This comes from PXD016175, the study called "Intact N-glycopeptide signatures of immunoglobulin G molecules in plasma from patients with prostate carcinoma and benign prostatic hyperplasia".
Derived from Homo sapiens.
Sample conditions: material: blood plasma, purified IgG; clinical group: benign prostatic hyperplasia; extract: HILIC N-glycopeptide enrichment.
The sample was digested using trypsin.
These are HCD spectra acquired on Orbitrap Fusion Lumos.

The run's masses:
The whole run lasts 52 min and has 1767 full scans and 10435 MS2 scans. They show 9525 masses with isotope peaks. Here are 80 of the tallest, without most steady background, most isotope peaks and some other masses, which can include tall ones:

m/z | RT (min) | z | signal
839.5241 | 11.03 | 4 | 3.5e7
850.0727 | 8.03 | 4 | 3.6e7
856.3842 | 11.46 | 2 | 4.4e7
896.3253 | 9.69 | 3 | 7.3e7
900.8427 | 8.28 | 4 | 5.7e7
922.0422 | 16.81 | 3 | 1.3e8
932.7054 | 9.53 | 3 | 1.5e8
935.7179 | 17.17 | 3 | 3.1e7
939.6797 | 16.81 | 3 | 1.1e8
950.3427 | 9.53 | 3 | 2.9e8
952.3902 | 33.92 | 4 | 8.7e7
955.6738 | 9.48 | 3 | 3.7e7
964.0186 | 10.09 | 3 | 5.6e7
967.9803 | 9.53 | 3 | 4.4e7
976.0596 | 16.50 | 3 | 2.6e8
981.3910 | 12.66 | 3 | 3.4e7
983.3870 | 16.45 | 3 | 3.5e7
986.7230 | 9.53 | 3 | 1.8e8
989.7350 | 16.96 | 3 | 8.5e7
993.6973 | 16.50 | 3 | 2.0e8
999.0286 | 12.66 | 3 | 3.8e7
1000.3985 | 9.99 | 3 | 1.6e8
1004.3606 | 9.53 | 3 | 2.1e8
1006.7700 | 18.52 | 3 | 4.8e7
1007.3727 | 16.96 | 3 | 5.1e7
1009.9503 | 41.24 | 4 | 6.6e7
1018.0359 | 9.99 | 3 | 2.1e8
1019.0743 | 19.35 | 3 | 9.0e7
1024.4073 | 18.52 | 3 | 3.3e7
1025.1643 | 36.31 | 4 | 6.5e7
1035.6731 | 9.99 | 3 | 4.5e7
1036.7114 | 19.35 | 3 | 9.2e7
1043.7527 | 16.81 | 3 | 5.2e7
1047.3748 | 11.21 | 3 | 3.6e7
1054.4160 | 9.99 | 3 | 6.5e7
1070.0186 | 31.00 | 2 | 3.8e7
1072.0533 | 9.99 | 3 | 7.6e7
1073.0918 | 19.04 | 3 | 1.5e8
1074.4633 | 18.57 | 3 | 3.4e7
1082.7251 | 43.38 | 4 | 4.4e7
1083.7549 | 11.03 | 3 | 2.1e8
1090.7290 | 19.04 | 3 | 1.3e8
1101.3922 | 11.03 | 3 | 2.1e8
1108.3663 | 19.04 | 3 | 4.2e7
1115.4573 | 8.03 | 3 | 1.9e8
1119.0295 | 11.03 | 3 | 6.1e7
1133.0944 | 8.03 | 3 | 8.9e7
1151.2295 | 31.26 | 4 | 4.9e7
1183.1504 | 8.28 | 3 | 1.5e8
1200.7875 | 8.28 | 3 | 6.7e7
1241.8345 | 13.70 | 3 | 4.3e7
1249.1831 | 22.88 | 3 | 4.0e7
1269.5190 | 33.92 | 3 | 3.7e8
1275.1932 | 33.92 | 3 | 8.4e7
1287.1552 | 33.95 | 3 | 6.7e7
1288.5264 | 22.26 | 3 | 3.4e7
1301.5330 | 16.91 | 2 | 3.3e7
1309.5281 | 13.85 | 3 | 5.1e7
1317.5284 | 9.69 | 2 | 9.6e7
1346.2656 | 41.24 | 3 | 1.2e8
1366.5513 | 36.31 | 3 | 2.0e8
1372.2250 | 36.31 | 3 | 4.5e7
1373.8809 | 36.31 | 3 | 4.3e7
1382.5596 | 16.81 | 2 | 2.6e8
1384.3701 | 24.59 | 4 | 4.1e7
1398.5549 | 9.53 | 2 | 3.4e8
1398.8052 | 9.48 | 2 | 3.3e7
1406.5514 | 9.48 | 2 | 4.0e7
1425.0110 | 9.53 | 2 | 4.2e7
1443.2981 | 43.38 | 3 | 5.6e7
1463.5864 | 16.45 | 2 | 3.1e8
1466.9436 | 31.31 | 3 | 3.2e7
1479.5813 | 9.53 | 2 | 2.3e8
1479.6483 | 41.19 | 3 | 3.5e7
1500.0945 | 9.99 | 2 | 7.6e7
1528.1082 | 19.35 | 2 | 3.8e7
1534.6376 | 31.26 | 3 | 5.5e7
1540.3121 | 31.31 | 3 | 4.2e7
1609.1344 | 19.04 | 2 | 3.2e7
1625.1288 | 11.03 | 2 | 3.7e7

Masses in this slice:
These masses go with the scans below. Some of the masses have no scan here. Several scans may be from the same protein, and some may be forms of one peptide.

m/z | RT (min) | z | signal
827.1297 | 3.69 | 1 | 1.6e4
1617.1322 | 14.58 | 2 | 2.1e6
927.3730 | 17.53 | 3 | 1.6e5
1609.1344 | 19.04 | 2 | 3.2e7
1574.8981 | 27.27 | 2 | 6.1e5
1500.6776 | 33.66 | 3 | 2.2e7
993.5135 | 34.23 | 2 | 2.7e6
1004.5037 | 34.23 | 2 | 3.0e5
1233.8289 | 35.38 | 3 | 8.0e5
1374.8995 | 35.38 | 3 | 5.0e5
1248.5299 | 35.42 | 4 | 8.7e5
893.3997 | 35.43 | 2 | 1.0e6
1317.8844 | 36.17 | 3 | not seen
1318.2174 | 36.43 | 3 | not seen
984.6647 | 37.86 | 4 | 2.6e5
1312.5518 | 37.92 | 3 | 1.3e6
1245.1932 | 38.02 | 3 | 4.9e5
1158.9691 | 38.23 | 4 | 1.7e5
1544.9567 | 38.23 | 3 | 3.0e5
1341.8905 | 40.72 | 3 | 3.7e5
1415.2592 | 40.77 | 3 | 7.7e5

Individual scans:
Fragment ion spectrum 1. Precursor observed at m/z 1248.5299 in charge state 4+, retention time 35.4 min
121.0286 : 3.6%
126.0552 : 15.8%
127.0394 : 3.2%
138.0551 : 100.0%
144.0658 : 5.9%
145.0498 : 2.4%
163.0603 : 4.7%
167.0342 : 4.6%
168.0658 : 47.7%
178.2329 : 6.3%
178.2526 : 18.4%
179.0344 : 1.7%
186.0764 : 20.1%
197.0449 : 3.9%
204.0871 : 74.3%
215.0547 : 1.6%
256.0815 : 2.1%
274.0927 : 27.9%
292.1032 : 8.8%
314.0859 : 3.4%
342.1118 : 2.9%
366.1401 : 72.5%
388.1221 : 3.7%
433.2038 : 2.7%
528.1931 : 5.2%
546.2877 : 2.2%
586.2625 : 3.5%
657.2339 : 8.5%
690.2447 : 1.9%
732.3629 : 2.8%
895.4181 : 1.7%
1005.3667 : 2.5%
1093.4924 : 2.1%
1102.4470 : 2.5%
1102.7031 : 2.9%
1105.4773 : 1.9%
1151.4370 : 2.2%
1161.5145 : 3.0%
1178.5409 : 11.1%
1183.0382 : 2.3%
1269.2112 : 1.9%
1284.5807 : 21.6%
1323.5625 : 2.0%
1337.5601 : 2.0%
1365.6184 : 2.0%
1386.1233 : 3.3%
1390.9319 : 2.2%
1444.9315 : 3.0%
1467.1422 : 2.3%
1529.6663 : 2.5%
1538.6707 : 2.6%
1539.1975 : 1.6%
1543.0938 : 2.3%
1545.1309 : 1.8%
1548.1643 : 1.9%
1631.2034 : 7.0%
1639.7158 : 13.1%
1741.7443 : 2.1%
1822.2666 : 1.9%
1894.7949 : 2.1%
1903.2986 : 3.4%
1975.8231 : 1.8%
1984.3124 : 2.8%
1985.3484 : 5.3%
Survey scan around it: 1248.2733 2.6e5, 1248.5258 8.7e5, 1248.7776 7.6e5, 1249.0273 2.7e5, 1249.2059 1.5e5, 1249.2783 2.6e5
Candidates: {"QGFGNVATNTDGKN(+1913.68)YC(+57.02)GLPGEYWLGNDK isolated at M+2": "90%"}
Source protein: Fibrinogen beta chain (FGB, P02675)
Ion assignments: 138.0551 HexNAc fragment; 144.0658 HexNAc fragment; 168.0658 HexNAc-2H2O; 186.0764 HexNAc-H2O; 204.0871 HexNAc; 274.0927 NeuAc-H2O; 292.1032 NeuAc; 366.1401 HexHexNAc; 433.2038 y4; 528.1931 Hex2HexNAc; 546.2877 y5; 586.2625 b6-NH3; 657.2339 HexHexNAcNeuAc; 732.3629 y6; 895.4181 y7; 1093.4924 Y1^3+; 1105.4773 b11; 1161.5145 y10-NH3; 1178.5409 y10; 1269.2112 Y4^3+; 1639.7158 Y1^2+; 1903.2986 Y4^2+

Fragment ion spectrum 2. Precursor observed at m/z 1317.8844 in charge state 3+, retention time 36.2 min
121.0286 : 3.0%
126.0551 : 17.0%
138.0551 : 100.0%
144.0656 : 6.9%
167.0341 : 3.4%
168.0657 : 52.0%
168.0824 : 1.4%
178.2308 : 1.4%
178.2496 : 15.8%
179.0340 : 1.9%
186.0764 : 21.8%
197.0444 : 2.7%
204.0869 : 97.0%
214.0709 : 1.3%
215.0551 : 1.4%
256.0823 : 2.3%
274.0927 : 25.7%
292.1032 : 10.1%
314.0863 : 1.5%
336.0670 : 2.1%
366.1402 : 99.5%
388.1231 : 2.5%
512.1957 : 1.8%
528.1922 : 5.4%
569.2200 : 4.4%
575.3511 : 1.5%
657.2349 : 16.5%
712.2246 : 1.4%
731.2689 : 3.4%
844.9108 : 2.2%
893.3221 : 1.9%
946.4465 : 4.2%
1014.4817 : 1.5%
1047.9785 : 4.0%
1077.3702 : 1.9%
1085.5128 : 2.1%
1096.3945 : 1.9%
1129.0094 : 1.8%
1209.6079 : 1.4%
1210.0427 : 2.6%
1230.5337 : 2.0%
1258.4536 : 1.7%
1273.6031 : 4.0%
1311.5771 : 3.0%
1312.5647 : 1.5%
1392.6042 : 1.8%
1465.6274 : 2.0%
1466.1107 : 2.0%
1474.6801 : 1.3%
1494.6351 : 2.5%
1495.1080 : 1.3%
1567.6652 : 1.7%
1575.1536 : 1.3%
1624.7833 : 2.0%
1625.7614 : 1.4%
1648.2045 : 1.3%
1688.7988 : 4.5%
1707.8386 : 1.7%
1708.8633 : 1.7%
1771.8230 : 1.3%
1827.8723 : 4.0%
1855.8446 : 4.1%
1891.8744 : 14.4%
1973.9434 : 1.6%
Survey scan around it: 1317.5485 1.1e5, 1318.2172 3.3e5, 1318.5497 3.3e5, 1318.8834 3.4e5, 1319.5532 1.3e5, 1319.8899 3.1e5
Candidates: {"N(+2262.81)TSISTAYM(+15.99)ELSSLR": "90%"}
Source protein: Immunoglobulin heavy variable 1-8 (IGHV1-8, P0DP01)
Ion assignments: 138.0551 HexNAc fragment; 144.0656 HexNAc fragment; 168.0657 HexNAc-2H2O; 186.0764 HexNAc-H2O; 204.0869 HexNAc; 274.0927 NeuAc-H2O; 292.1032 NeuAc; 366.1402 HexHexNAc; 512.1957 HexHexNAcFuc; 528.1922 Hex2HexNAc; 575.3511 y5; 657.2349 HexHexNAcNeuAc; 844.9108 Y0^2+; 946.4465 Y1^2+; 1014.4817 y8; 1047.9785 Y2^2+; 1085.5128 y9; 1129.0094 Y3^2+; 1209.6079 y11-CH4SO; 1210.0427 Y4^2+; 1273.6031 y11; 1688.7988 Y0; 1891.8744 Y1

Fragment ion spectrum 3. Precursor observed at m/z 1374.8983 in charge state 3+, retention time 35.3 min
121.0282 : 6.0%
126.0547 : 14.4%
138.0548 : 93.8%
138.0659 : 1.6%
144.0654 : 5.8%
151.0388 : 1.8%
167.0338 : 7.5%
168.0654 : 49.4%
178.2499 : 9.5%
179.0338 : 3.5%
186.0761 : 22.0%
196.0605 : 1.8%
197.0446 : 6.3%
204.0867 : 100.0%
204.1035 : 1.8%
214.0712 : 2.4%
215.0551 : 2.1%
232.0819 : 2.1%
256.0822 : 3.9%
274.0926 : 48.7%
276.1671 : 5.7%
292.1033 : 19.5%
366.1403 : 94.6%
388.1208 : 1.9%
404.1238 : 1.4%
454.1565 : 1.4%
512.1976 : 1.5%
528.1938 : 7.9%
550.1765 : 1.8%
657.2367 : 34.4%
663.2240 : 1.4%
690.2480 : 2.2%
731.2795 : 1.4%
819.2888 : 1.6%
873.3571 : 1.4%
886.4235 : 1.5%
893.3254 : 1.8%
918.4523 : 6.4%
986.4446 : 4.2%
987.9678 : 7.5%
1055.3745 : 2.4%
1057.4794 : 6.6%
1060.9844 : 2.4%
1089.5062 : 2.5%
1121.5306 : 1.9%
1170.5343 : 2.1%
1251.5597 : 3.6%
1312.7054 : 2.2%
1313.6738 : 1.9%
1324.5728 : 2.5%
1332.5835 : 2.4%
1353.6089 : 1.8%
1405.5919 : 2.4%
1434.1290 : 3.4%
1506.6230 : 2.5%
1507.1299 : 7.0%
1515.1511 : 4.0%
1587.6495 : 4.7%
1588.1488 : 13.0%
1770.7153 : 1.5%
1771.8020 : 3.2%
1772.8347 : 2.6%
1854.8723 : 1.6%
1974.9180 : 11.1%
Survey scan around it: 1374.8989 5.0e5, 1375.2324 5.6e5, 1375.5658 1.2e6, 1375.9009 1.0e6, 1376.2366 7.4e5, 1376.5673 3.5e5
Candidates: {"VC(+57.02)QDC(+57.02)PLLAPLN(+2350.83)DTR": "90%"}
Source protein: Alpha-2-HS-glycoprotein (AHSG, P02765)
Ion assignments: 138.0548 HexNAc fragment; 144.0654 HexNAc fragment; 168.0654 HexNAc-2H2O; 186.0761 HexNAc-H2O; 204.0867 HexNAc; 274.0926 NeuAc-H2O; 276.1671 y2; 292.1033 NeuAc; 366.1403 HexHexNAc; 404.1238 internal C(+57.02)QD; 512.1976 HexHexNAcFuc; 528.1938 Hex2HexNAc; 657.2367 HexHexNAcNeuAc; 663.2240 b5; 873.3571 b7; 886.4235 Y0^2+; 986.4446 b8; 987.9678 Y1^2+; 1057.4794 b9; 1089.5062 Y2^2+; 1170.5343 Y3^2+; 1251.5597 Y4^2+; 1332.5835 Y5^2+; 1974.9180 Y1

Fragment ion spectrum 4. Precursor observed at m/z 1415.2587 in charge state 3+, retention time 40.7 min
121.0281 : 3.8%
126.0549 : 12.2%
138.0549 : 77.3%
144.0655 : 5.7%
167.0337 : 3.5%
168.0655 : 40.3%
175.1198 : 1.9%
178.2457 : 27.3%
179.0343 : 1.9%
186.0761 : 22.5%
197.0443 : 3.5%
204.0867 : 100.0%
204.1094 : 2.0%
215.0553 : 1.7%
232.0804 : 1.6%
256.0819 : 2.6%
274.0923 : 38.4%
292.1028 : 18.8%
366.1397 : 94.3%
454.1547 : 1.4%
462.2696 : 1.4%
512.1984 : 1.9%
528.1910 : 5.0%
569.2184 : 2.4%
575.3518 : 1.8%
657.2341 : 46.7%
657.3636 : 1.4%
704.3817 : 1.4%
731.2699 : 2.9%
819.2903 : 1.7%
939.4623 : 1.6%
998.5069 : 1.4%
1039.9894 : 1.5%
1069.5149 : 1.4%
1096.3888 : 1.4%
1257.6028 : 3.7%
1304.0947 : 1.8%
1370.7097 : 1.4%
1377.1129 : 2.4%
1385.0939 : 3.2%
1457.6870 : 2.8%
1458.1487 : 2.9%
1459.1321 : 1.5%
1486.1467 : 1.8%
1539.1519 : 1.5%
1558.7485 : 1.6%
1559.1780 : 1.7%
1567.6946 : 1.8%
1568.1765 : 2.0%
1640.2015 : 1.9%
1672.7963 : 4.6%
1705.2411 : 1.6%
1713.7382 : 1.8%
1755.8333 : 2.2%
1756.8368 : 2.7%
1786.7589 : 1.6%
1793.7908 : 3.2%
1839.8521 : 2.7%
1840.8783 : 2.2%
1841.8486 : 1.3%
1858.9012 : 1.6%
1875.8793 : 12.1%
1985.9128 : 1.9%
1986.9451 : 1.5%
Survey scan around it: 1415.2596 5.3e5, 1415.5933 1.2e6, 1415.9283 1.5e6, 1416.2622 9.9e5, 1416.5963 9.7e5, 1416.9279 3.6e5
Candidates: {"NTSISTAYMELSSLR, glycosylated (about 2571 Da of glycan, composition uncertain)": "90%"}
Source protein: Immunoglobulin heavy variable 1-8 (IGHV1-8, P0DP01)
Ion assignments: 138.0549 HexNAc fragment; 144.0655 HexNAc fragment; 168.0655 HexNAc-2H2O; 175.1198 y1; 186.0761 HexNAc-H2O; 204.0867 HexNAc; 274.0923 NeuAc-H2O; 292.1028 NeuAc; 366.1397 HexHexNAc; 462.2696 y4; 512.1984 HexHexNAcFuc; 528.1910 Hex2HexNAc; 575.3518 y5; 657.2341 HexHexNAcNeuAc; 704.3817 y6; 998.5069 y8; 1039.9894 Y2^2+; 1069.5149 y9; 1257.6028 y11; 1370.7097 y12; 1558.7485 y14; 1672.7963 Y0; 1875.8793 Y1

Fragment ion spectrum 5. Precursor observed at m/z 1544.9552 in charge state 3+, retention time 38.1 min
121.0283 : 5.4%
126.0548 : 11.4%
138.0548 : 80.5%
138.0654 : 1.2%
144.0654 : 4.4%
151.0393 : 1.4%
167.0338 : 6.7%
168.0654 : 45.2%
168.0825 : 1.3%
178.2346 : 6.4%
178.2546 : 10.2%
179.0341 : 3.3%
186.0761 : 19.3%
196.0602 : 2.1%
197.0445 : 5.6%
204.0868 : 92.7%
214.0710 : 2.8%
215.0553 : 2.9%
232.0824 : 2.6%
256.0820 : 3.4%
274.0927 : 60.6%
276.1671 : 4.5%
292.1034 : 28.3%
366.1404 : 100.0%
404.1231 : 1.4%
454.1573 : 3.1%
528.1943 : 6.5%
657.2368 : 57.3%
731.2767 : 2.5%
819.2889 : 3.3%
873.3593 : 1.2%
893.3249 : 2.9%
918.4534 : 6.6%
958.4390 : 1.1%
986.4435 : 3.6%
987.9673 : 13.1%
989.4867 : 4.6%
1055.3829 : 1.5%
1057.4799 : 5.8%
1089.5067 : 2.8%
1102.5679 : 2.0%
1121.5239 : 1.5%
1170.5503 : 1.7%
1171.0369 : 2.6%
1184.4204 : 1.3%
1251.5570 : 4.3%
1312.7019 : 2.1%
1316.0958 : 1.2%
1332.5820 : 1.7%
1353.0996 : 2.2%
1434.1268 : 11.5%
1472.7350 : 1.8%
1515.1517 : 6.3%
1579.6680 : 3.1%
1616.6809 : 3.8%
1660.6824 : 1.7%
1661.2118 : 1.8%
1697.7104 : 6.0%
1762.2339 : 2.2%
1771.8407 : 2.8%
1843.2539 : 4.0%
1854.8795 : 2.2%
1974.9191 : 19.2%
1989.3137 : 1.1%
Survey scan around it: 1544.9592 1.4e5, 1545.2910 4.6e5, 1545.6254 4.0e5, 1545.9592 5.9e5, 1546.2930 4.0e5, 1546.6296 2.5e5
Candidates: {"VC(+57.02)QDC(+57.02)PLLAPLN(+2861.00)DTR": "90%"}
Source protein: Alpha-2-HS-glycoprotein (AHSG, P02765)
Ion assignments: 138.0548 HexNAc fragment; 144.0654 HexNAc fragment; 168.0654 HexNAc-2H2O; 186.0761 HexNAc-H2O; 204.0868 HexNAc; 274.0927 NeuAc-H2O; 276.1671 y2; 292.1034 NeuAc; 366.1404 HexHexNAc; 404.1231 internal C(+57.02)QD; 528.1943 Hex2HexNAc; 657.2368 HexHexNAcNeuAc; 873.3593 b7; 986.4435 b8; 987.9673 Y1^2+; 1057.4799 b9; 1089.5067 Y2^2+; 1170.5503 Y3^2+; 1251.5570 Y4^2+; 1332.5820 Y5^2+; 1771.8407 Y0; 1974.9191 Y1

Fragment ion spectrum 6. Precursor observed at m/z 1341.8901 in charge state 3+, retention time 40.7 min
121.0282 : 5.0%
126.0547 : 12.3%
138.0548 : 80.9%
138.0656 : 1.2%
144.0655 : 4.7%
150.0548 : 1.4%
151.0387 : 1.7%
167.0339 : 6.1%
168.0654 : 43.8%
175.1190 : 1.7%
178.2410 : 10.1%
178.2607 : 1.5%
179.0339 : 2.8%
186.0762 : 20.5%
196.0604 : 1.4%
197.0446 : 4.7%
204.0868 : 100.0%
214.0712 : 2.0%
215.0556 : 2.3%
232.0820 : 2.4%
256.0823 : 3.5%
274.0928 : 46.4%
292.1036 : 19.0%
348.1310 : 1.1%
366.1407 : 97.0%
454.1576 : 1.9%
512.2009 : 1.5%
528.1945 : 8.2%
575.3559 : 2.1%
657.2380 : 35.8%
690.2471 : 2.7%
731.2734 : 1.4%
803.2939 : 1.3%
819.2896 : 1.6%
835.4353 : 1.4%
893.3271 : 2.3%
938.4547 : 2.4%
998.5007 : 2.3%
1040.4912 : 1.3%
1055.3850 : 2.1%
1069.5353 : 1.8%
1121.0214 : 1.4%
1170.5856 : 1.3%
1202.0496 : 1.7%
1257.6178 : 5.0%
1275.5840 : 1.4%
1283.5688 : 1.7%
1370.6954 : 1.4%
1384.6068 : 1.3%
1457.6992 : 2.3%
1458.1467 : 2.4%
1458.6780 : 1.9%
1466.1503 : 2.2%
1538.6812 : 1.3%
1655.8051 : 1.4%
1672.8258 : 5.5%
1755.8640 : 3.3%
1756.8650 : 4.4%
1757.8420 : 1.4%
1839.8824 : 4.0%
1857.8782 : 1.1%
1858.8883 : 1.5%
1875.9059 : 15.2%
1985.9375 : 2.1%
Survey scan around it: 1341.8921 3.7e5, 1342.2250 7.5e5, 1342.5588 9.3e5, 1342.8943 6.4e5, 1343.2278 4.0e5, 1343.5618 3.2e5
Candidates: {"N(+2350.83)TSISTAYMELSSLR": "90%"}
Source protein: Immunoglobulin heavy variable 1-8 (IGHV1-8, P0DP01)
Ion assignments: 138.0548 HexNAc fragment; 144.0655 HexNAc fragment; 168.0654 HexNAc-2H2O; 175.1190 y1; 186.0762 HexNAc-H2O; 204.0868 HexNAc; 274.0928 NeuAc-H2O; 292.1036 NeuAc; 366.1407 HexHexNAc; 512.2009 HexHexNAcFuc; 528.1945 Hex2HexNAc; 575.3559 y5; 657.2380 HexHexNAcNeuAc; 835.4353 y7; 938.4547 Y1^2+; 998.5007 y8; 1069.5353 y9; 1121.0214 Y3^2+; 1170.5856 y10; 1202.0496 Y4^2+; 1257.6178 y11; 1370.6954 y12; 1672.8258 Y0; 1875.9059 Y1

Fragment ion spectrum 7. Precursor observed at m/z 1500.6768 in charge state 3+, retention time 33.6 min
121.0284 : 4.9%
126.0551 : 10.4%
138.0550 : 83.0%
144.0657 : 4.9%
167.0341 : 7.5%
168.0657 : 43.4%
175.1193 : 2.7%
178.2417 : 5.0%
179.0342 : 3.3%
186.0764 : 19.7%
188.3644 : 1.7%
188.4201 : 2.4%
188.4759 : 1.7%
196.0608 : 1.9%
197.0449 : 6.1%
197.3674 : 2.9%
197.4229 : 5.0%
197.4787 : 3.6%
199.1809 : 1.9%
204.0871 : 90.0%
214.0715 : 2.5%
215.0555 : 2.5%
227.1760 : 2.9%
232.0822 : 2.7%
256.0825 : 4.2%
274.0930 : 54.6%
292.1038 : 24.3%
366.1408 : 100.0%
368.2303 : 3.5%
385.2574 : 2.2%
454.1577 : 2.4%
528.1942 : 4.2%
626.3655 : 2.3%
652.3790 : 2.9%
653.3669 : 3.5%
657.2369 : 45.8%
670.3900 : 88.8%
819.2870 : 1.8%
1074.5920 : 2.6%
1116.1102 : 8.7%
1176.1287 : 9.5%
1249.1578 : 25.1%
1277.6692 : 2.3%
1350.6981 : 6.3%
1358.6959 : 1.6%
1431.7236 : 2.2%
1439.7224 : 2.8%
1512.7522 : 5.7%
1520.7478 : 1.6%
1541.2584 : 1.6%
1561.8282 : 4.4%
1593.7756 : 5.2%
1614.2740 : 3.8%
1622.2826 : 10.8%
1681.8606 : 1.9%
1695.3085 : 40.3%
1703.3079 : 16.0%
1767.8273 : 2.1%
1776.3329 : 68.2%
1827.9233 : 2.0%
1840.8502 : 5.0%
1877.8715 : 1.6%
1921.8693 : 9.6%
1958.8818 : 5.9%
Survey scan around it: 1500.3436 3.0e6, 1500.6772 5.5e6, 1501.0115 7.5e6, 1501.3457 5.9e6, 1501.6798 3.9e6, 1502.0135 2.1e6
Candidates: {"IIVPLNNREN(+2350.83)ISDPTSPLR isolated at M+1": "90%"}
Source protein: Immunoglobulin J chain (JCHAIN, P01591)
Ion assignments: 138.0550 HexNAc fragment; 144.0657 HexNAc fragment; 168.0657 HexNAc-2H2O; 175.1193 y1; 186.0764 HexNAc-H2O; 199.1809 a2; 204.0871 HexNAc; 227.1760 b2; 274.0930 NeuAc-H2O; 292.1038 NeuAc; 366.1408 HexHexNAc; 368.2303 y3-NH3; 385.2574 y3; 528.1942 Hex2HexNAc; 652.3790 y6-H2O; 653.3669 y6-NH3; 657.2369 HexHexNAcNeuAc; 670.3900 y6; 1074.5920 Y0^2+; 1176.1287 Y1^2+; 1249.1578 Y1+Fuc^2+; 1277.6692 Y2^2+; 1350.6981 Y2+Fuc^2+; 1358.6959 Y3^2+; 1439.7224 Y4^2+; 1520.7478 Y5^2+

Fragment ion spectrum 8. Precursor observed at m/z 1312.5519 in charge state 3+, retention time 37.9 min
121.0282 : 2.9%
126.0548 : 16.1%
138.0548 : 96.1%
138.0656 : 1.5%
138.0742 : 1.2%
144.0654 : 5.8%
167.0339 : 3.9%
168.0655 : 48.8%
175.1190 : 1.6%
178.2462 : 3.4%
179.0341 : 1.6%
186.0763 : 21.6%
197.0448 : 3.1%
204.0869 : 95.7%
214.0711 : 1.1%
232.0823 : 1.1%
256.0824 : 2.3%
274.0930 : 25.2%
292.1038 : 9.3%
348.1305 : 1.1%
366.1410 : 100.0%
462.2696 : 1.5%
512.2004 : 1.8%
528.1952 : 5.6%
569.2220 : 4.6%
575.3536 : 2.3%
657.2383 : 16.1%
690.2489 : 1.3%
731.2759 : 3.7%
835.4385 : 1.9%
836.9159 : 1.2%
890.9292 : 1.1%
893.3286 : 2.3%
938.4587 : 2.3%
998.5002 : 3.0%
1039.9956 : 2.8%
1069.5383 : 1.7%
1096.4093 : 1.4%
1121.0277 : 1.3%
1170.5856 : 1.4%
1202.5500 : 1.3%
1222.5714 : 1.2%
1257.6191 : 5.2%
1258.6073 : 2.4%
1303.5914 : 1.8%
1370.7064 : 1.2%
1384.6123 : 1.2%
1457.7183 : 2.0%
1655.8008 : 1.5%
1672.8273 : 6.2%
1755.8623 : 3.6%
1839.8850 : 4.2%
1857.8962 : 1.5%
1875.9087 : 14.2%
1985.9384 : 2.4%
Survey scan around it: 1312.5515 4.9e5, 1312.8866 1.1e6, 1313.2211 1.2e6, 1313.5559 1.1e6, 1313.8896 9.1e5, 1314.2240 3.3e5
Candidates: {"N(+2262.81)TSISTAYMELSSLR": "90%"}
Source protein: Immunoglobulin heavy variable 1-8 (IGHV1-8, P0DP01)
Ion assignments: 138.0548 HexNAc fragment; 144.0654 HexNAc fragment; 168.0655 HexNAc-2H2O; 175.1190 y1; 186.0763 HexNAc-H2O; 204.0869 HexNAc; 274.0930 NeuAc-H2O; 292.1038 NeuAc; 366.1410 HexHexNAc; 462.2696 y4; 512.2004 HexHexNAcFuc; 528.1952 Hex2HexNAc; 575.3536 y5; 657.2383 HexHexNAcNeuAc; 835.4385 y7; 836.9159 Y0^2+; 938.4587 Y1^2+; 998.5002 y8; 1039.9956 Y2^2+; 1069.5383 y9; 1121.0277 Y3^2+; 1170.5856 y10; 1257.6191 y11; 1370.7064 y12; 1672.8273 Y0; 1875.9087 Y1

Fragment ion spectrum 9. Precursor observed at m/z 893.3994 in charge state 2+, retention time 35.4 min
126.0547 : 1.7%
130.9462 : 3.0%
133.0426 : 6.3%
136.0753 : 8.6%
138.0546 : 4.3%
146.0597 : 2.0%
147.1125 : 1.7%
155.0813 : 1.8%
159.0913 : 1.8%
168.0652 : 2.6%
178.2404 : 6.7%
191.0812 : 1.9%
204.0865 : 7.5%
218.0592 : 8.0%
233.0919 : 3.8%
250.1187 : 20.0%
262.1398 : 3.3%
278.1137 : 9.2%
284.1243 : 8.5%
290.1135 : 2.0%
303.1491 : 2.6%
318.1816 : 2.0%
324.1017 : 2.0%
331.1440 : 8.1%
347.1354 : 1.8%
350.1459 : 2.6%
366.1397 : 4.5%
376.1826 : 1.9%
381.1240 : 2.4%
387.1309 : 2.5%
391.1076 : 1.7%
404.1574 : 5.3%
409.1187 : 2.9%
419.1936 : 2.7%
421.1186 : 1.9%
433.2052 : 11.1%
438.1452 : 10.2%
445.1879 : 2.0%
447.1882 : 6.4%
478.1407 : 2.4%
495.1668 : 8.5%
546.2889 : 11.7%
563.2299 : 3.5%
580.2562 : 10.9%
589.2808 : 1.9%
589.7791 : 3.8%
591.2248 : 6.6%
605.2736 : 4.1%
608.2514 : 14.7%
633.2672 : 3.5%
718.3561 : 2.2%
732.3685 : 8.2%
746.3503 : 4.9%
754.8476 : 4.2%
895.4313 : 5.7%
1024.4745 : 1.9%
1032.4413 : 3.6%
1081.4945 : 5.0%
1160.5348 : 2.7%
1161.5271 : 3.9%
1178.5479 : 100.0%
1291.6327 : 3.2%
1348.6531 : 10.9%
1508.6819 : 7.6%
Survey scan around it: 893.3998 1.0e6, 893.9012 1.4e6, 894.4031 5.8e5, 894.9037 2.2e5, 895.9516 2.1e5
Candidates: {"NYC(+57.02)GLPGEYWLGNDK": "99%"}
Source protein: Fibrinogen beta chain (FGB, P02675)
Ion assignments: 133.0426 immonium C(cam); 136.0753 immonium Y; 147.1125 y1; 155.0813 internal PG; 159.0913 immonium W; 218.0592 internal C(+57.02)G; 250.1187 a2; 262.1398 y2; 278.1137 b2; 284.1243 internal PGE; 324.1017 internal YC(+57.02); 331.1440 internal C(+57.02)GL; 376.1826 y3; 381.1240 internal YC(+57.02)G; 421.1186 b3-NH3; 433.2052 y4; 438.1452 b3; 447.1882 internal PGEY; 478.1407 b4-NH3; 495.1668 b4; 546.2889 y5; 580.2562 a5; 589.7791 y10^2+; 591.2248 b5-NH3; 608.2514 b5; 633.2672 internal PGEYW; 732.3685 y6; 746.3503 internal PGEYWL; 754.8476 y13^2+; 895.4313 y7; 1024.4745 y8; 1081.4945 y9; 1160.5348 y10-H2O; 1161.5271 y10-NH3; 1178.5479 y10; 1291.6327 y11; 1348.6531 y12; 1508.6819 y13

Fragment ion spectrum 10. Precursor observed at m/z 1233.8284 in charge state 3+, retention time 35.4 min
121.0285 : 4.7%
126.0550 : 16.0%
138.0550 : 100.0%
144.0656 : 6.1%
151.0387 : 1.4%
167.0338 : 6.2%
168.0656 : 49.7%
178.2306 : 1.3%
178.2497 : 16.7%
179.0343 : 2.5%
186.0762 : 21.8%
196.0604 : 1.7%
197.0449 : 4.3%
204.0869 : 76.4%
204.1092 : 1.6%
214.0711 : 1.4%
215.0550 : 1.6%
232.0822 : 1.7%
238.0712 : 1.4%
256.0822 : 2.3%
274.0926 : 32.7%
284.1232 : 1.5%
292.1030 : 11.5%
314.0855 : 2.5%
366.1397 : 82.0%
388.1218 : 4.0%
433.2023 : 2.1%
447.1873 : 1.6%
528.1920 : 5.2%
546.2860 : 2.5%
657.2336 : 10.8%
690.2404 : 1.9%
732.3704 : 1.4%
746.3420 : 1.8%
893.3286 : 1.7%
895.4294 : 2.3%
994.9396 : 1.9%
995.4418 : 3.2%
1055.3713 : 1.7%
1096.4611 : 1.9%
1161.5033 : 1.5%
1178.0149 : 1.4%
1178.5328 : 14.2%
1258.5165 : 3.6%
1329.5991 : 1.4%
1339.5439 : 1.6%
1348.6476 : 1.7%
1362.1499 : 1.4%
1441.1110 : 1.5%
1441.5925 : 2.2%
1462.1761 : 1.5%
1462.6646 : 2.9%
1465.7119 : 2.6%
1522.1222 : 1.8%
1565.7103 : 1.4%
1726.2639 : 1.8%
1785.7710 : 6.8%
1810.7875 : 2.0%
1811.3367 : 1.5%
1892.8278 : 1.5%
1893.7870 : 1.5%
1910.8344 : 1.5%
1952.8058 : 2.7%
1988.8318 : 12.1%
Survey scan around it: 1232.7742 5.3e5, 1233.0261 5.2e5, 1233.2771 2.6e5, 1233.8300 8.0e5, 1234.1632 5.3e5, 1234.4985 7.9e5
Candidates: {"N(+1913.68)YC(+57.02)GLPGEYWLGNDK": "90%"}
Source protein: Fibrinogen beta chain (FGB, P02675)
Ion assignments: 138.0550 HexNAc fragment; 144.0656 HexNAc fragment; 168.0656 HexNAc-2H2O; 186.0762 HexNAc-H2O; 204.0869 HexNAc; 274.0926 NeuAc-H2O; 284.1232 internal PGE; 292.1030 NeuAc; 366.1397 HexHexNAc; 433.2023 y4; 447.1873 internal PGEY; 528.1920 Hex2HexNAc; 546.2860 y5; 657.2336 HexHexNAcNeuAc; 732.3704 y6; 895.4294 y7; 994.9396 Y1^2+; 995.4418 Y1^2+ isotope; 1178.5328 y10; 1258.5165 Y4^2+; 1339.5439 Y5^2+; 1348.6476 y12; 1785.7710 Y0

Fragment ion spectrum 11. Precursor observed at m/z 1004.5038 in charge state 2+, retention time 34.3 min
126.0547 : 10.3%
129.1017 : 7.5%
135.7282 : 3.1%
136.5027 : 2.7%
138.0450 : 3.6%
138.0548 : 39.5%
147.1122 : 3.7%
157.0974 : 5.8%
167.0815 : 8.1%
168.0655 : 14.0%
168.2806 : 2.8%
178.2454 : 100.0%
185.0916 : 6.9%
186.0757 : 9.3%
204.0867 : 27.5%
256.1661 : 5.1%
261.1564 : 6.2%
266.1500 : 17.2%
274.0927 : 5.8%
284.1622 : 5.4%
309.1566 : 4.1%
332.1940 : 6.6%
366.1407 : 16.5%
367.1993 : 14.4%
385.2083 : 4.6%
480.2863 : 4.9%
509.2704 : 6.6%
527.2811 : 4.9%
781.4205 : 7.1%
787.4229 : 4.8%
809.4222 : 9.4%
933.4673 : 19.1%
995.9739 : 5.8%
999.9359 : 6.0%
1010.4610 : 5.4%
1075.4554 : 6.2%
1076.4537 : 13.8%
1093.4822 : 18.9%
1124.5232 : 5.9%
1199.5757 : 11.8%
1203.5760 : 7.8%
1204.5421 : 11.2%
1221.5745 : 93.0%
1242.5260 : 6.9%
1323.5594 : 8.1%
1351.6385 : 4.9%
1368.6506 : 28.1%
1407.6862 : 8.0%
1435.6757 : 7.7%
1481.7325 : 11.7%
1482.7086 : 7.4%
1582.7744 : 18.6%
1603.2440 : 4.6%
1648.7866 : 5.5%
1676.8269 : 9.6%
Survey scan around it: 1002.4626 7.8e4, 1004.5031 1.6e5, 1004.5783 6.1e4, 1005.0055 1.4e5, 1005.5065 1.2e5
Candidates: {"AAPSVTLFPPSSEELQANK and a sodium ion in place of a proton (+21.982 Da), position not fixed by the fragments": "90%"}
Source protein: Immunoglobulin lambda constant 2 (IGLC2, P0DOY2) (or a close relative)
Ion assignments: 129.1017 y1-H2O; 147.1122 y1; 261.1564 y2; 266.1500 internal PSV-H2O; 284.1622 internal PSV; 309.1566 b4-H2O; 332.1940 y3; 385.2083 internal PSVT; 509.2704 b6-H2O; 527.2811 b6; 933.4673 y17^2+; 1124.5232 y10; 1203.5760 y11-H2O; 1204.5421 y11-NH3; 1221.5745 y11; 1368.6506 y12; 1407.6862 a14; 1435.6757 b14; 1481.7325 y13; 1582.7744 y14; 1676.8269 b16

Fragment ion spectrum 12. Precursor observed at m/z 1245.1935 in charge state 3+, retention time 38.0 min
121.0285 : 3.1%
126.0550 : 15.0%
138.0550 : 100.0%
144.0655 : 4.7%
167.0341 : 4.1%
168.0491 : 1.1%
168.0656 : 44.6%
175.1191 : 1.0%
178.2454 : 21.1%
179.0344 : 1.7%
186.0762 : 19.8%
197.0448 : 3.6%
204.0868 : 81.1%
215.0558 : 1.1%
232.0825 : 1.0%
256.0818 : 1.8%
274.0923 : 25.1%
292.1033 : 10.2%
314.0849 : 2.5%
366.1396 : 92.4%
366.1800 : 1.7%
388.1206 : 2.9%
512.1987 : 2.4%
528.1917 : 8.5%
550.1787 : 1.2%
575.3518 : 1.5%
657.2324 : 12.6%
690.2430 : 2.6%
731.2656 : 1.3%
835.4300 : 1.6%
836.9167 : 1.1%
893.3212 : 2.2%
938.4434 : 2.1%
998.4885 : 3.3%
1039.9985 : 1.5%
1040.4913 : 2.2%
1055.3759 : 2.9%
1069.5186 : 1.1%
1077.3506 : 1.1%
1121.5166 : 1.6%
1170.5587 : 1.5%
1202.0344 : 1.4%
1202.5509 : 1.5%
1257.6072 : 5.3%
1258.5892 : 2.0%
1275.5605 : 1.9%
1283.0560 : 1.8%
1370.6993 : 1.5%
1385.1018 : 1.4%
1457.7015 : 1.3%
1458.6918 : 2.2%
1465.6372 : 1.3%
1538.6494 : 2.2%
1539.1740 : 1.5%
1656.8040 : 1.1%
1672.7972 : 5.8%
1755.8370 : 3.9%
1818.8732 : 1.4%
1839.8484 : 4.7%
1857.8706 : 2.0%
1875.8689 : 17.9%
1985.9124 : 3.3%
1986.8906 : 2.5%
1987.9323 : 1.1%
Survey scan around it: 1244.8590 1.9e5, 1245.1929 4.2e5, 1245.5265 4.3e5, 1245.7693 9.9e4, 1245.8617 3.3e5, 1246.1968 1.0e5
Candidates: {"N(+2059.73)TSISTAYMELSSLR isolated at M+1": "90%"}
Source protein: Immunoglobulin heavy variable 1-8 (IGHV1-8, P0DP01)
Ion assignments: 138.0550 HexNAc fragment; 144.0655 HexNAc fragment; 168.0656 HexNAc-2H2O; 175.1191 y1; 186.0762 HexNAc-H2O; 204.0868 HexNAc; 274.0923 NeuAc-H2O; 292.1033 NeuAc; 366.1396 HexHexNAc; 512.1987 HexHexNAcFuc; 528.1917 Hex2HexNAc; 575.3518 y5; 657.2324 HexHexNAcNeuAc; 835.4300 y7; 836.9167 Y0^2+; 938.4434 Y1^2+; 998.4885 y8; 1039.9985 Y2^2+; 1040.4913 Y2^2+ isotope; 1069.5186 y9; 1202.0344 Y4^2+; 1257.6072 y11; 1283.0560 Y5^2+; 1370.6993 y12; 1457.7015 y13; 1672.7972 Y0; 1875.8689 Y1

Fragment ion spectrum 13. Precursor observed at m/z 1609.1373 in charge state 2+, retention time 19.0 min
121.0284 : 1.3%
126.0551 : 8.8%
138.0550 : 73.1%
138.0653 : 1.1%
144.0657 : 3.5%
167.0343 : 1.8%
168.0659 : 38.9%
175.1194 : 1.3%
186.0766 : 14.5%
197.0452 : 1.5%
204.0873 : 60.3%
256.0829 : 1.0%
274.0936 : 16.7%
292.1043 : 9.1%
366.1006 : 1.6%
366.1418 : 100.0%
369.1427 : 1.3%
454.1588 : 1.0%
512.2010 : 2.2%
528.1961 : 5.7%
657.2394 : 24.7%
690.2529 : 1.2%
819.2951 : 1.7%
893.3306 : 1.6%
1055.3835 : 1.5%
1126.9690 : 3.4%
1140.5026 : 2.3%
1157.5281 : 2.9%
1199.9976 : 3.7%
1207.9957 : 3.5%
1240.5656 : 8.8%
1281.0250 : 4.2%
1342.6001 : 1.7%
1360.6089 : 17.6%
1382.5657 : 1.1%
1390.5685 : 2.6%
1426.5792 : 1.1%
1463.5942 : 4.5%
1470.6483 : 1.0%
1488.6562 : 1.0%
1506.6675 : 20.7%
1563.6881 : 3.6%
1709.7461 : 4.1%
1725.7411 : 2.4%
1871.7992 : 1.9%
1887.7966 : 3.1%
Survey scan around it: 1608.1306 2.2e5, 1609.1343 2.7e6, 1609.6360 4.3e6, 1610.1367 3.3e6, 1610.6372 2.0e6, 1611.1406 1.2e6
Candidates: no peptide assigned

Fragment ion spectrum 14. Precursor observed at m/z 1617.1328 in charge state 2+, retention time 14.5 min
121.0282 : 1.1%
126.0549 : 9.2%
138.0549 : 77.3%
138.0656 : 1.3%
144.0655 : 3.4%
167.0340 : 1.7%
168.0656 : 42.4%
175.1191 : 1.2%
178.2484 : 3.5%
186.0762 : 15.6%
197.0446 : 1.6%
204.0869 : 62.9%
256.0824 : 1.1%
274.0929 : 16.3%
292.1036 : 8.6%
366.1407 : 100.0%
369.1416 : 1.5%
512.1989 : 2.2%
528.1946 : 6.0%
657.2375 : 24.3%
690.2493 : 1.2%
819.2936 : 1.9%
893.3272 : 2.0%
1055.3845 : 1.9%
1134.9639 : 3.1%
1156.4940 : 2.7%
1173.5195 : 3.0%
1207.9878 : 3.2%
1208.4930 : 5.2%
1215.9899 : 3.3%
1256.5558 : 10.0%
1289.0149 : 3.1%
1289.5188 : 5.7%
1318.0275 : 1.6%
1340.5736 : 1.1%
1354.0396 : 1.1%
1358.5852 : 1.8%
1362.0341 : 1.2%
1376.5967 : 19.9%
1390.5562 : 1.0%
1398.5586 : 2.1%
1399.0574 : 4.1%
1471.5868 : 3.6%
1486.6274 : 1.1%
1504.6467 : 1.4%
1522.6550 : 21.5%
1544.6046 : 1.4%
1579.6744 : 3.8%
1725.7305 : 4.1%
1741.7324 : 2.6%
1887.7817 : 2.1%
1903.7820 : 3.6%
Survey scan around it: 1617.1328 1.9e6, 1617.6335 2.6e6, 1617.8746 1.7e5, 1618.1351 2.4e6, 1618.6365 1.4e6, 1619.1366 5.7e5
Candidates: none found

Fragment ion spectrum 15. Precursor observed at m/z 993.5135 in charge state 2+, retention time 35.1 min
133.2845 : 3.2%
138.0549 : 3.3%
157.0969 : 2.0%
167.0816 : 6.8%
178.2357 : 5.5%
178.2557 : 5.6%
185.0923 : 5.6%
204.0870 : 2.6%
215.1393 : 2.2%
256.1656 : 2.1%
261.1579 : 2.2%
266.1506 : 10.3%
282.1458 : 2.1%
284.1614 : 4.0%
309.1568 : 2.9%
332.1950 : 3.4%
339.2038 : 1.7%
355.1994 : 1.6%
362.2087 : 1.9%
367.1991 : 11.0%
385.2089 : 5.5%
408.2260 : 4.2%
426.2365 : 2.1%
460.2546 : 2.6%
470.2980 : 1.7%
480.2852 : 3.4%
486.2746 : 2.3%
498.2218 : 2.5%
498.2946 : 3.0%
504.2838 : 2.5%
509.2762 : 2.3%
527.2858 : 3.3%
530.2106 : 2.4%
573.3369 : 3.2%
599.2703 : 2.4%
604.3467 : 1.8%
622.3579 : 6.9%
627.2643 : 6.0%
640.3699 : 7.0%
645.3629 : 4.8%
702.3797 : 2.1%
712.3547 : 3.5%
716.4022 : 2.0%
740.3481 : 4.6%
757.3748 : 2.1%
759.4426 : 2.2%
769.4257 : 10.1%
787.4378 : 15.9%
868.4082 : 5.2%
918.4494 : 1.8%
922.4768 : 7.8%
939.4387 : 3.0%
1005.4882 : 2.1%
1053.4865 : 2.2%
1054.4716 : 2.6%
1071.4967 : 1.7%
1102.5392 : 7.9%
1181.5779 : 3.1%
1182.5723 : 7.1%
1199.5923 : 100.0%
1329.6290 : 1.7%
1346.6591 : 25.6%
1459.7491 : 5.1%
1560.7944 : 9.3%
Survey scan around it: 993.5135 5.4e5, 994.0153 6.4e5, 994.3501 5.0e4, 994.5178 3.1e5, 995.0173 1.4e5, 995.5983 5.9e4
Against scan 11, this peptide measures about 21.98 Da lighter. Recurring here: scan 11's b6, y2 and y3. Moved by the same mass: scan 11's y10 to 1102.5392, y11 to 1199.5923, y12 to 1346.6591, y13 to 1459.7491, y14 to 1560.7944.
Candidates: {"AAPSVTLFPPSSEELQANK": "99%"}
Source protein: Immunoglobulin lambda constant 2 (IGLC2, P0DOY2) (or a close relative)
Ion assignments: 157.0969 internal PS-CO; 167.0816 internal PS-H2O; 185.0923 internal PS; 215.1393 internal TL; 261.1579 y2; 266.1506 internal PSV-H2O; 282.1458 internal PPS; 284.1614 internal PSV; 309.1568 b4-H2O; 332.1950 y3; 355.1994 internal APSV; 362.2087 internal TLF; 385.2089 internal PSVT; 408.2260 b5-H2O; 426.2365 b5; 460.2546 y4; 498.2218 internal PPSSE; 498.2946 internal PSVTL; 509.2762 b6-H2O; 527.2858 b6; 530.2106 internal PSSEE; 573.3369 y5; 622.3579 b7-H2O; 627.2643 internal PPSSEE; 640.3699 b7; 645.3629 internal PSVTLF; 702.3797 y6; 759.4426 a8; 769.4257 b8-H2O; 787.4378 b8; 918.4494 y8; 922.4768 y17^2+; 1005.4882 y9; 1102.5392 y10; 1181.5779 y11-H2O; 1182.5723 y11-NH3; 1199.5923 y11; 1329.6290 y12-NH3; 1346.6591 y12; 1459.7491 y13; 1560.7944 y14

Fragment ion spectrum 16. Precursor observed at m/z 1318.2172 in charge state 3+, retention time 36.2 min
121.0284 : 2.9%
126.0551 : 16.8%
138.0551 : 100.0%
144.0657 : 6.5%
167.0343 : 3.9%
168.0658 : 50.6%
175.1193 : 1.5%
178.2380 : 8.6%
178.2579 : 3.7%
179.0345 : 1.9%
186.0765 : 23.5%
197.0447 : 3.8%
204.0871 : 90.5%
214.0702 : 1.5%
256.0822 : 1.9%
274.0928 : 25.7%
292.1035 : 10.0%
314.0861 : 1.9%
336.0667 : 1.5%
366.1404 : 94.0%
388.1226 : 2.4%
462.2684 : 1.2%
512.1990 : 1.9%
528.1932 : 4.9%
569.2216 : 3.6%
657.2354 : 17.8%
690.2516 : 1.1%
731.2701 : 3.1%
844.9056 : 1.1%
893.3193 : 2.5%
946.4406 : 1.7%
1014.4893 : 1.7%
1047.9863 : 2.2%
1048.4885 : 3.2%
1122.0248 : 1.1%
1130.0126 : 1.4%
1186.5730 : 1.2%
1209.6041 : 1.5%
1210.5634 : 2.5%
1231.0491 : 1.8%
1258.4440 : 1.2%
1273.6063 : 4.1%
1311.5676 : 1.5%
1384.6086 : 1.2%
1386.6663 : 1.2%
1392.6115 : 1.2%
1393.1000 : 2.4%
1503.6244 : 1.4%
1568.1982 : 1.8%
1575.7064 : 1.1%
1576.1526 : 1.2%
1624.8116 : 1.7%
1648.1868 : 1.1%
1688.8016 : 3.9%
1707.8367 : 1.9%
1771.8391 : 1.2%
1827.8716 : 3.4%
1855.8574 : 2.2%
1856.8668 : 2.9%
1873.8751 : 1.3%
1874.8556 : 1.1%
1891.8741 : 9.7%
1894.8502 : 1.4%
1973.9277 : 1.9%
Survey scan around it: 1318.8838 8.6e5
Candidates: {"N(+2262.81)TSISTAYM(+15.99)ELSSLR isolated at M+1": "90%"}
Source protein: Immunoglobulin heavy variable 1-8 (IGHV1-8, P0DP01)
Ion assignments: 138.0551 HexNAc fragment; 144.0657 HexNAc fragment; 168.0658 HexNAc-2H2O; 175.1193 y1; 186.0765 HexNAc-H2O; 204.0871 HexNAc; 274.0928 NeuAc-H2O; 292.1035 NeuAc; 366.1404 HexHexNAc; 462.2684 y4; 512.1990 HexHexNAcFuc; 528.1932 Hex2HexNAc; 657.2354 HexHexNAcNeuAc; 844.9056 Y0^2+; 946.4406 Y1^2+; 1014.4893 y8; 1047.9863 Y2^2+; 1048.4885 Y2^2+ isotope; 1186.5730 y10; 1209.6041 y11-CH4SO; 1273.6063 y11; 1384.6086 b13-NH3; 1386.6663 y12; 1688.8016 Y0; 1891.8741 Y1

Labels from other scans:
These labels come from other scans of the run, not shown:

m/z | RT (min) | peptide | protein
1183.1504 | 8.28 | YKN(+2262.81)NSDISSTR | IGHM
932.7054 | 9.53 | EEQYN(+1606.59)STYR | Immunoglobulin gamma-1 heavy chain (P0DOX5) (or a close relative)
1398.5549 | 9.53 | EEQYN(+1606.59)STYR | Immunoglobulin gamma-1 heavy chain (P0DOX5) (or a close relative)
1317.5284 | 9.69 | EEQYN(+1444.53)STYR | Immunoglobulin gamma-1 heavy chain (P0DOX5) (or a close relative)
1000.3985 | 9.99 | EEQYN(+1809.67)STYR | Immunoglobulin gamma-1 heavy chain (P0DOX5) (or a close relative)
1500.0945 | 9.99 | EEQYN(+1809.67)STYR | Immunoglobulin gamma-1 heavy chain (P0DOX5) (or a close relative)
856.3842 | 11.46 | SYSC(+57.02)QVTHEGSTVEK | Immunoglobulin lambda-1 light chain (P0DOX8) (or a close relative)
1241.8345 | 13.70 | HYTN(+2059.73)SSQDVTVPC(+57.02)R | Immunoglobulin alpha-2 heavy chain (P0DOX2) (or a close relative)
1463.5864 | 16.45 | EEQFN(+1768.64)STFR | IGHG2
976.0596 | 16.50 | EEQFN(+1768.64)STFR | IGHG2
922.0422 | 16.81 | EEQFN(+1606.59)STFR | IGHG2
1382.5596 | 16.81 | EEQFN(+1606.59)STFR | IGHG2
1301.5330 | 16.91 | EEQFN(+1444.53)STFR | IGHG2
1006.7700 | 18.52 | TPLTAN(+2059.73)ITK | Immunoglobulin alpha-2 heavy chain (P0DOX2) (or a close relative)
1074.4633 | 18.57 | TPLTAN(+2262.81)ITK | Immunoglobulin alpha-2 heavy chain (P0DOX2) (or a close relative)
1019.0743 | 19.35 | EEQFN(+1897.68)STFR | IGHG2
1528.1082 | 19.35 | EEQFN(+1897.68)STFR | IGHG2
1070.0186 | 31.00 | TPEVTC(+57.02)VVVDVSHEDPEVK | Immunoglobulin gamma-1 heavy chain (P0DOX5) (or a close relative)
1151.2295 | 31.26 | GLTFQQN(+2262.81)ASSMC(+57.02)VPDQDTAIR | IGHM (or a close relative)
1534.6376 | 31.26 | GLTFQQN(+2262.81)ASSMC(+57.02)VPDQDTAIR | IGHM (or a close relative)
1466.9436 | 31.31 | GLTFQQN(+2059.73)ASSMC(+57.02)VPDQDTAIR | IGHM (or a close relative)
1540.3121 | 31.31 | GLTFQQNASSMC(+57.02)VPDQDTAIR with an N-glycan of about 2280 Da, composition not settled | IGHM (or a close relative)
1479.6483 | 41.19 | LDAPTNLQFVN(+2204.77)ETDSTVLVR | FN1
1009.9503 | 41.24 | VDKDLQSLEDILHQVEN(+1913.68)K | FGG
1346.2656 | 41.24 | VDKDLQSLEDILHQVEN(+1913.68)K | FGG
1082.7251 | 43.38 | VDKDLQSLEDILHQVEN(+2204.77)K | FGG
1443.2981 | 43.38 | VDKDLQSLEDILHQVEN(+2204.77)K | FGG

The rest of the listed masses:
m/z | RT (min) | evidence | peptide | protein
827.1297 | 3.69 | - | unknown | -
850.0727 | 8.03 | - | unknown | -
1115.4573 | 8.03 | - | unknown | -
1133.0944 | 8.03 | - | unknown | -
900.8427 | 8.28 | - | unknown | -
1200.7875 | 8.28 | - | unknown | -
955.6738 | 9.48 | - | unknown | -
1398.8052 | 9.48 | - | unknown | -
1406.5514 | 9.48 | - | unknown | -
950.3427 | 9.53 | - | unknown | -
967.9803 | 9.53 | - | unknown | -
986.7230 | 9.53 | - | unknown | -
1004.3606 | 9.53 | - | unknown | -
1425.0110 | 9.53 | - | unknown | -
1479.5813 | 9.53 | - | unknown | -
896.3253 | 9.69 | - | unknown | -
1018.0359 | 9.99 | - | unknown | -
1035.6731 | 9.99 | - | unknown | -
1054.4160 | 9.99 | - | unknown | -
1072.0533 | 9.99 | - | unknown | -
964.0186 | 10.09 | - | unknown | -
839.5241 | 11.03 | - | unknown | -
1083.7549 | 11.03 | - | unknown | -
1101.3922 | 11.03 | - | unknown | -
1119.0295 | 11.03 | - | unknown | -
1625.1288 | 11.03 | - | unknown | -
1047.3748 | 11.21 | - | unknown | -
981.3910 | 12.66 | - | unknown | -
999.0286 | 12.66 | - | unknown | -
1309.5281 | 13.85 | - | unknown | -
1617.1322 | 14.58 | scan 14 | unknown | -
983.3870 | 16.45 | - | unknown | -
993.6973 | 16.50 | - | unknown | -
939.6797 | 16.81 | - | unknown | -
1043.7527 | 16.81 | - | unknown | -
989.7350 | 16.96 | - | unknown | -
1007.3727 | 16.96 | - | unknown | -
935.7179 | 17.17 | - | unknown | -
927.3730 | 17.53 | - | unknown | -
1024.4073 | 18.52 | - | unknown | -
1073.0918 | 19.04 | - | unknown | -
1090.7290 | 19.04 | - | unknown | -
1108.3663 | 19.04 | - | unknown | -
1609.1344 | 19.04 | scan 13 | unknown | -
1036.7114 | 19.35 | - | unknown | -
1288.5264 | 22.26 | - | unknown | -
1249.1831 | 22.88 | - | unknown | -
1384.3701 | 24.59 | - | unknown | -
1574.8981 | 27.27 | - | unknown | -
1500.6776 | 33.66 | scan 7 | IIVPLNNREN(+2350.83)ISDPTSPLR isolated at M+1 | JCHAIN
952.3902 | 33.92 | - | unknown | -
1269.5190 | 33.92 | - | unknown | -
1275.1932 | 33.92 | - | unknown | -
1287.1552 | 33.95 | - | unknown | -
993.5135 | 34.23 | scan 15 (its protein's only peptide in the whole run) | AAPSVTLFPPSSEELQANK | IGLC2 (or a close relative) (rests on one peptide)
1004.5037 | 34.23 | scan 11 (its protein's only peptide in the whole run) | AAPSVTLFPPSSEELQANK plus a sodium ion in place of a proton (+21.982 Da), site not determined | IGLC2 (or a close relative) (rests on one peptide)
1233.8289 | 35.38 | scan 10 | N(+1913.68)YC(+57.02)GLPGEYWLGNDK | FGB
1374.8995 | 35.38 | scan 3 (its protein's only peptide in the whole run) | VC(+57.02)QDC(+57.02)PLLAPLN(+2350.83)DTR | AHSG (rests on one peptide)
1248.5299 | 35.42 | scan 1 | QGFGNVATNTDGKN(+1913.68)YC(+57.02)GLPGEYWLGNDK isolated at M+2 | FGB
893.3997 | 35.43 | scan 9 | NYC(+57.02)GLPGEYWLGNDK | FGB
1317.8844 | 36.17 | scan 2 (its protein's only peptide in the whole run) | N(+2262.81)TSISTAYM(+15.99)ELSSLR | IGHV1-8 (rests on one peptide)
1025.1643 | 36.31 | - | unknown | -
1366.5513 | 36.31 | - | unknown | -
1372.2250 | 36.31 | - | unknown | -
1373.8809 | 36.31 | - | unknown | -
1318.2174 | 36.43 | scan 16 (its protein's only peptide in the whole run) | N(+2262.81)TSISTAYM(+15.99)ELSSLR isolated at M+1 | IGHV1-8 (rests on one peptide)
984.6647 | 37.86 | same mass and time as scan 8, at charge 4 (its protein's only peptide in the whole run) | N(+2262.81)TSISTAYMELSSLR | IGHV1-8 (rests on one peptide)
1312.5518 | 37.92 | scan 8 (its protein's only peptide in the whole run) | N(+2262.81)TSISTAYMELSSLR | IGHV1-8 (rests on one peptide)
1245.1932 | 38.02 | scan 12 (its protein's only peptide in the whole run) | N(+2059.73)TSISTAYMELSSLR isolated at M+1 | IGHV1-8 (rests on one peptide)
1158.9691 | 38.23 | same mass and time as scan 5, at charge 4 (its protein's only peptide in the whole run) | VC(+57.02)QDC(+57.02)PLLAPLN(+2861.00)DTR | AHSG (rests on one peptide)
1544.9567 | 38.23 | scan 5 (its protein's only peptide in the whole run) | VC(+57.02)QDC(+57.02)PLLAPLN(+2861.00)DTR | AHSG (rests on one peptide)
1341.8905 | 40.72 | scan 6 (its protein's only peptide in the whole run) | N(+2350.83)TSISTAYMELSSLR | IGHV1-8 (rests on one peptide)
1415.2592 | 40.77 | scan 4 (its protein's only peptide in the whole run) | NTSISTAYMELSSLR, glycosylated (about 2571 Da of glycan, composition uncertain) | IGHV1-8 (rests on one peptide)

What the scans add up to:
- Scans 1, 9 and 10: 2 peptides of Fibrinogen beta chain (FGB, P02675). These scans cover residues 301-328 of its 491 residues.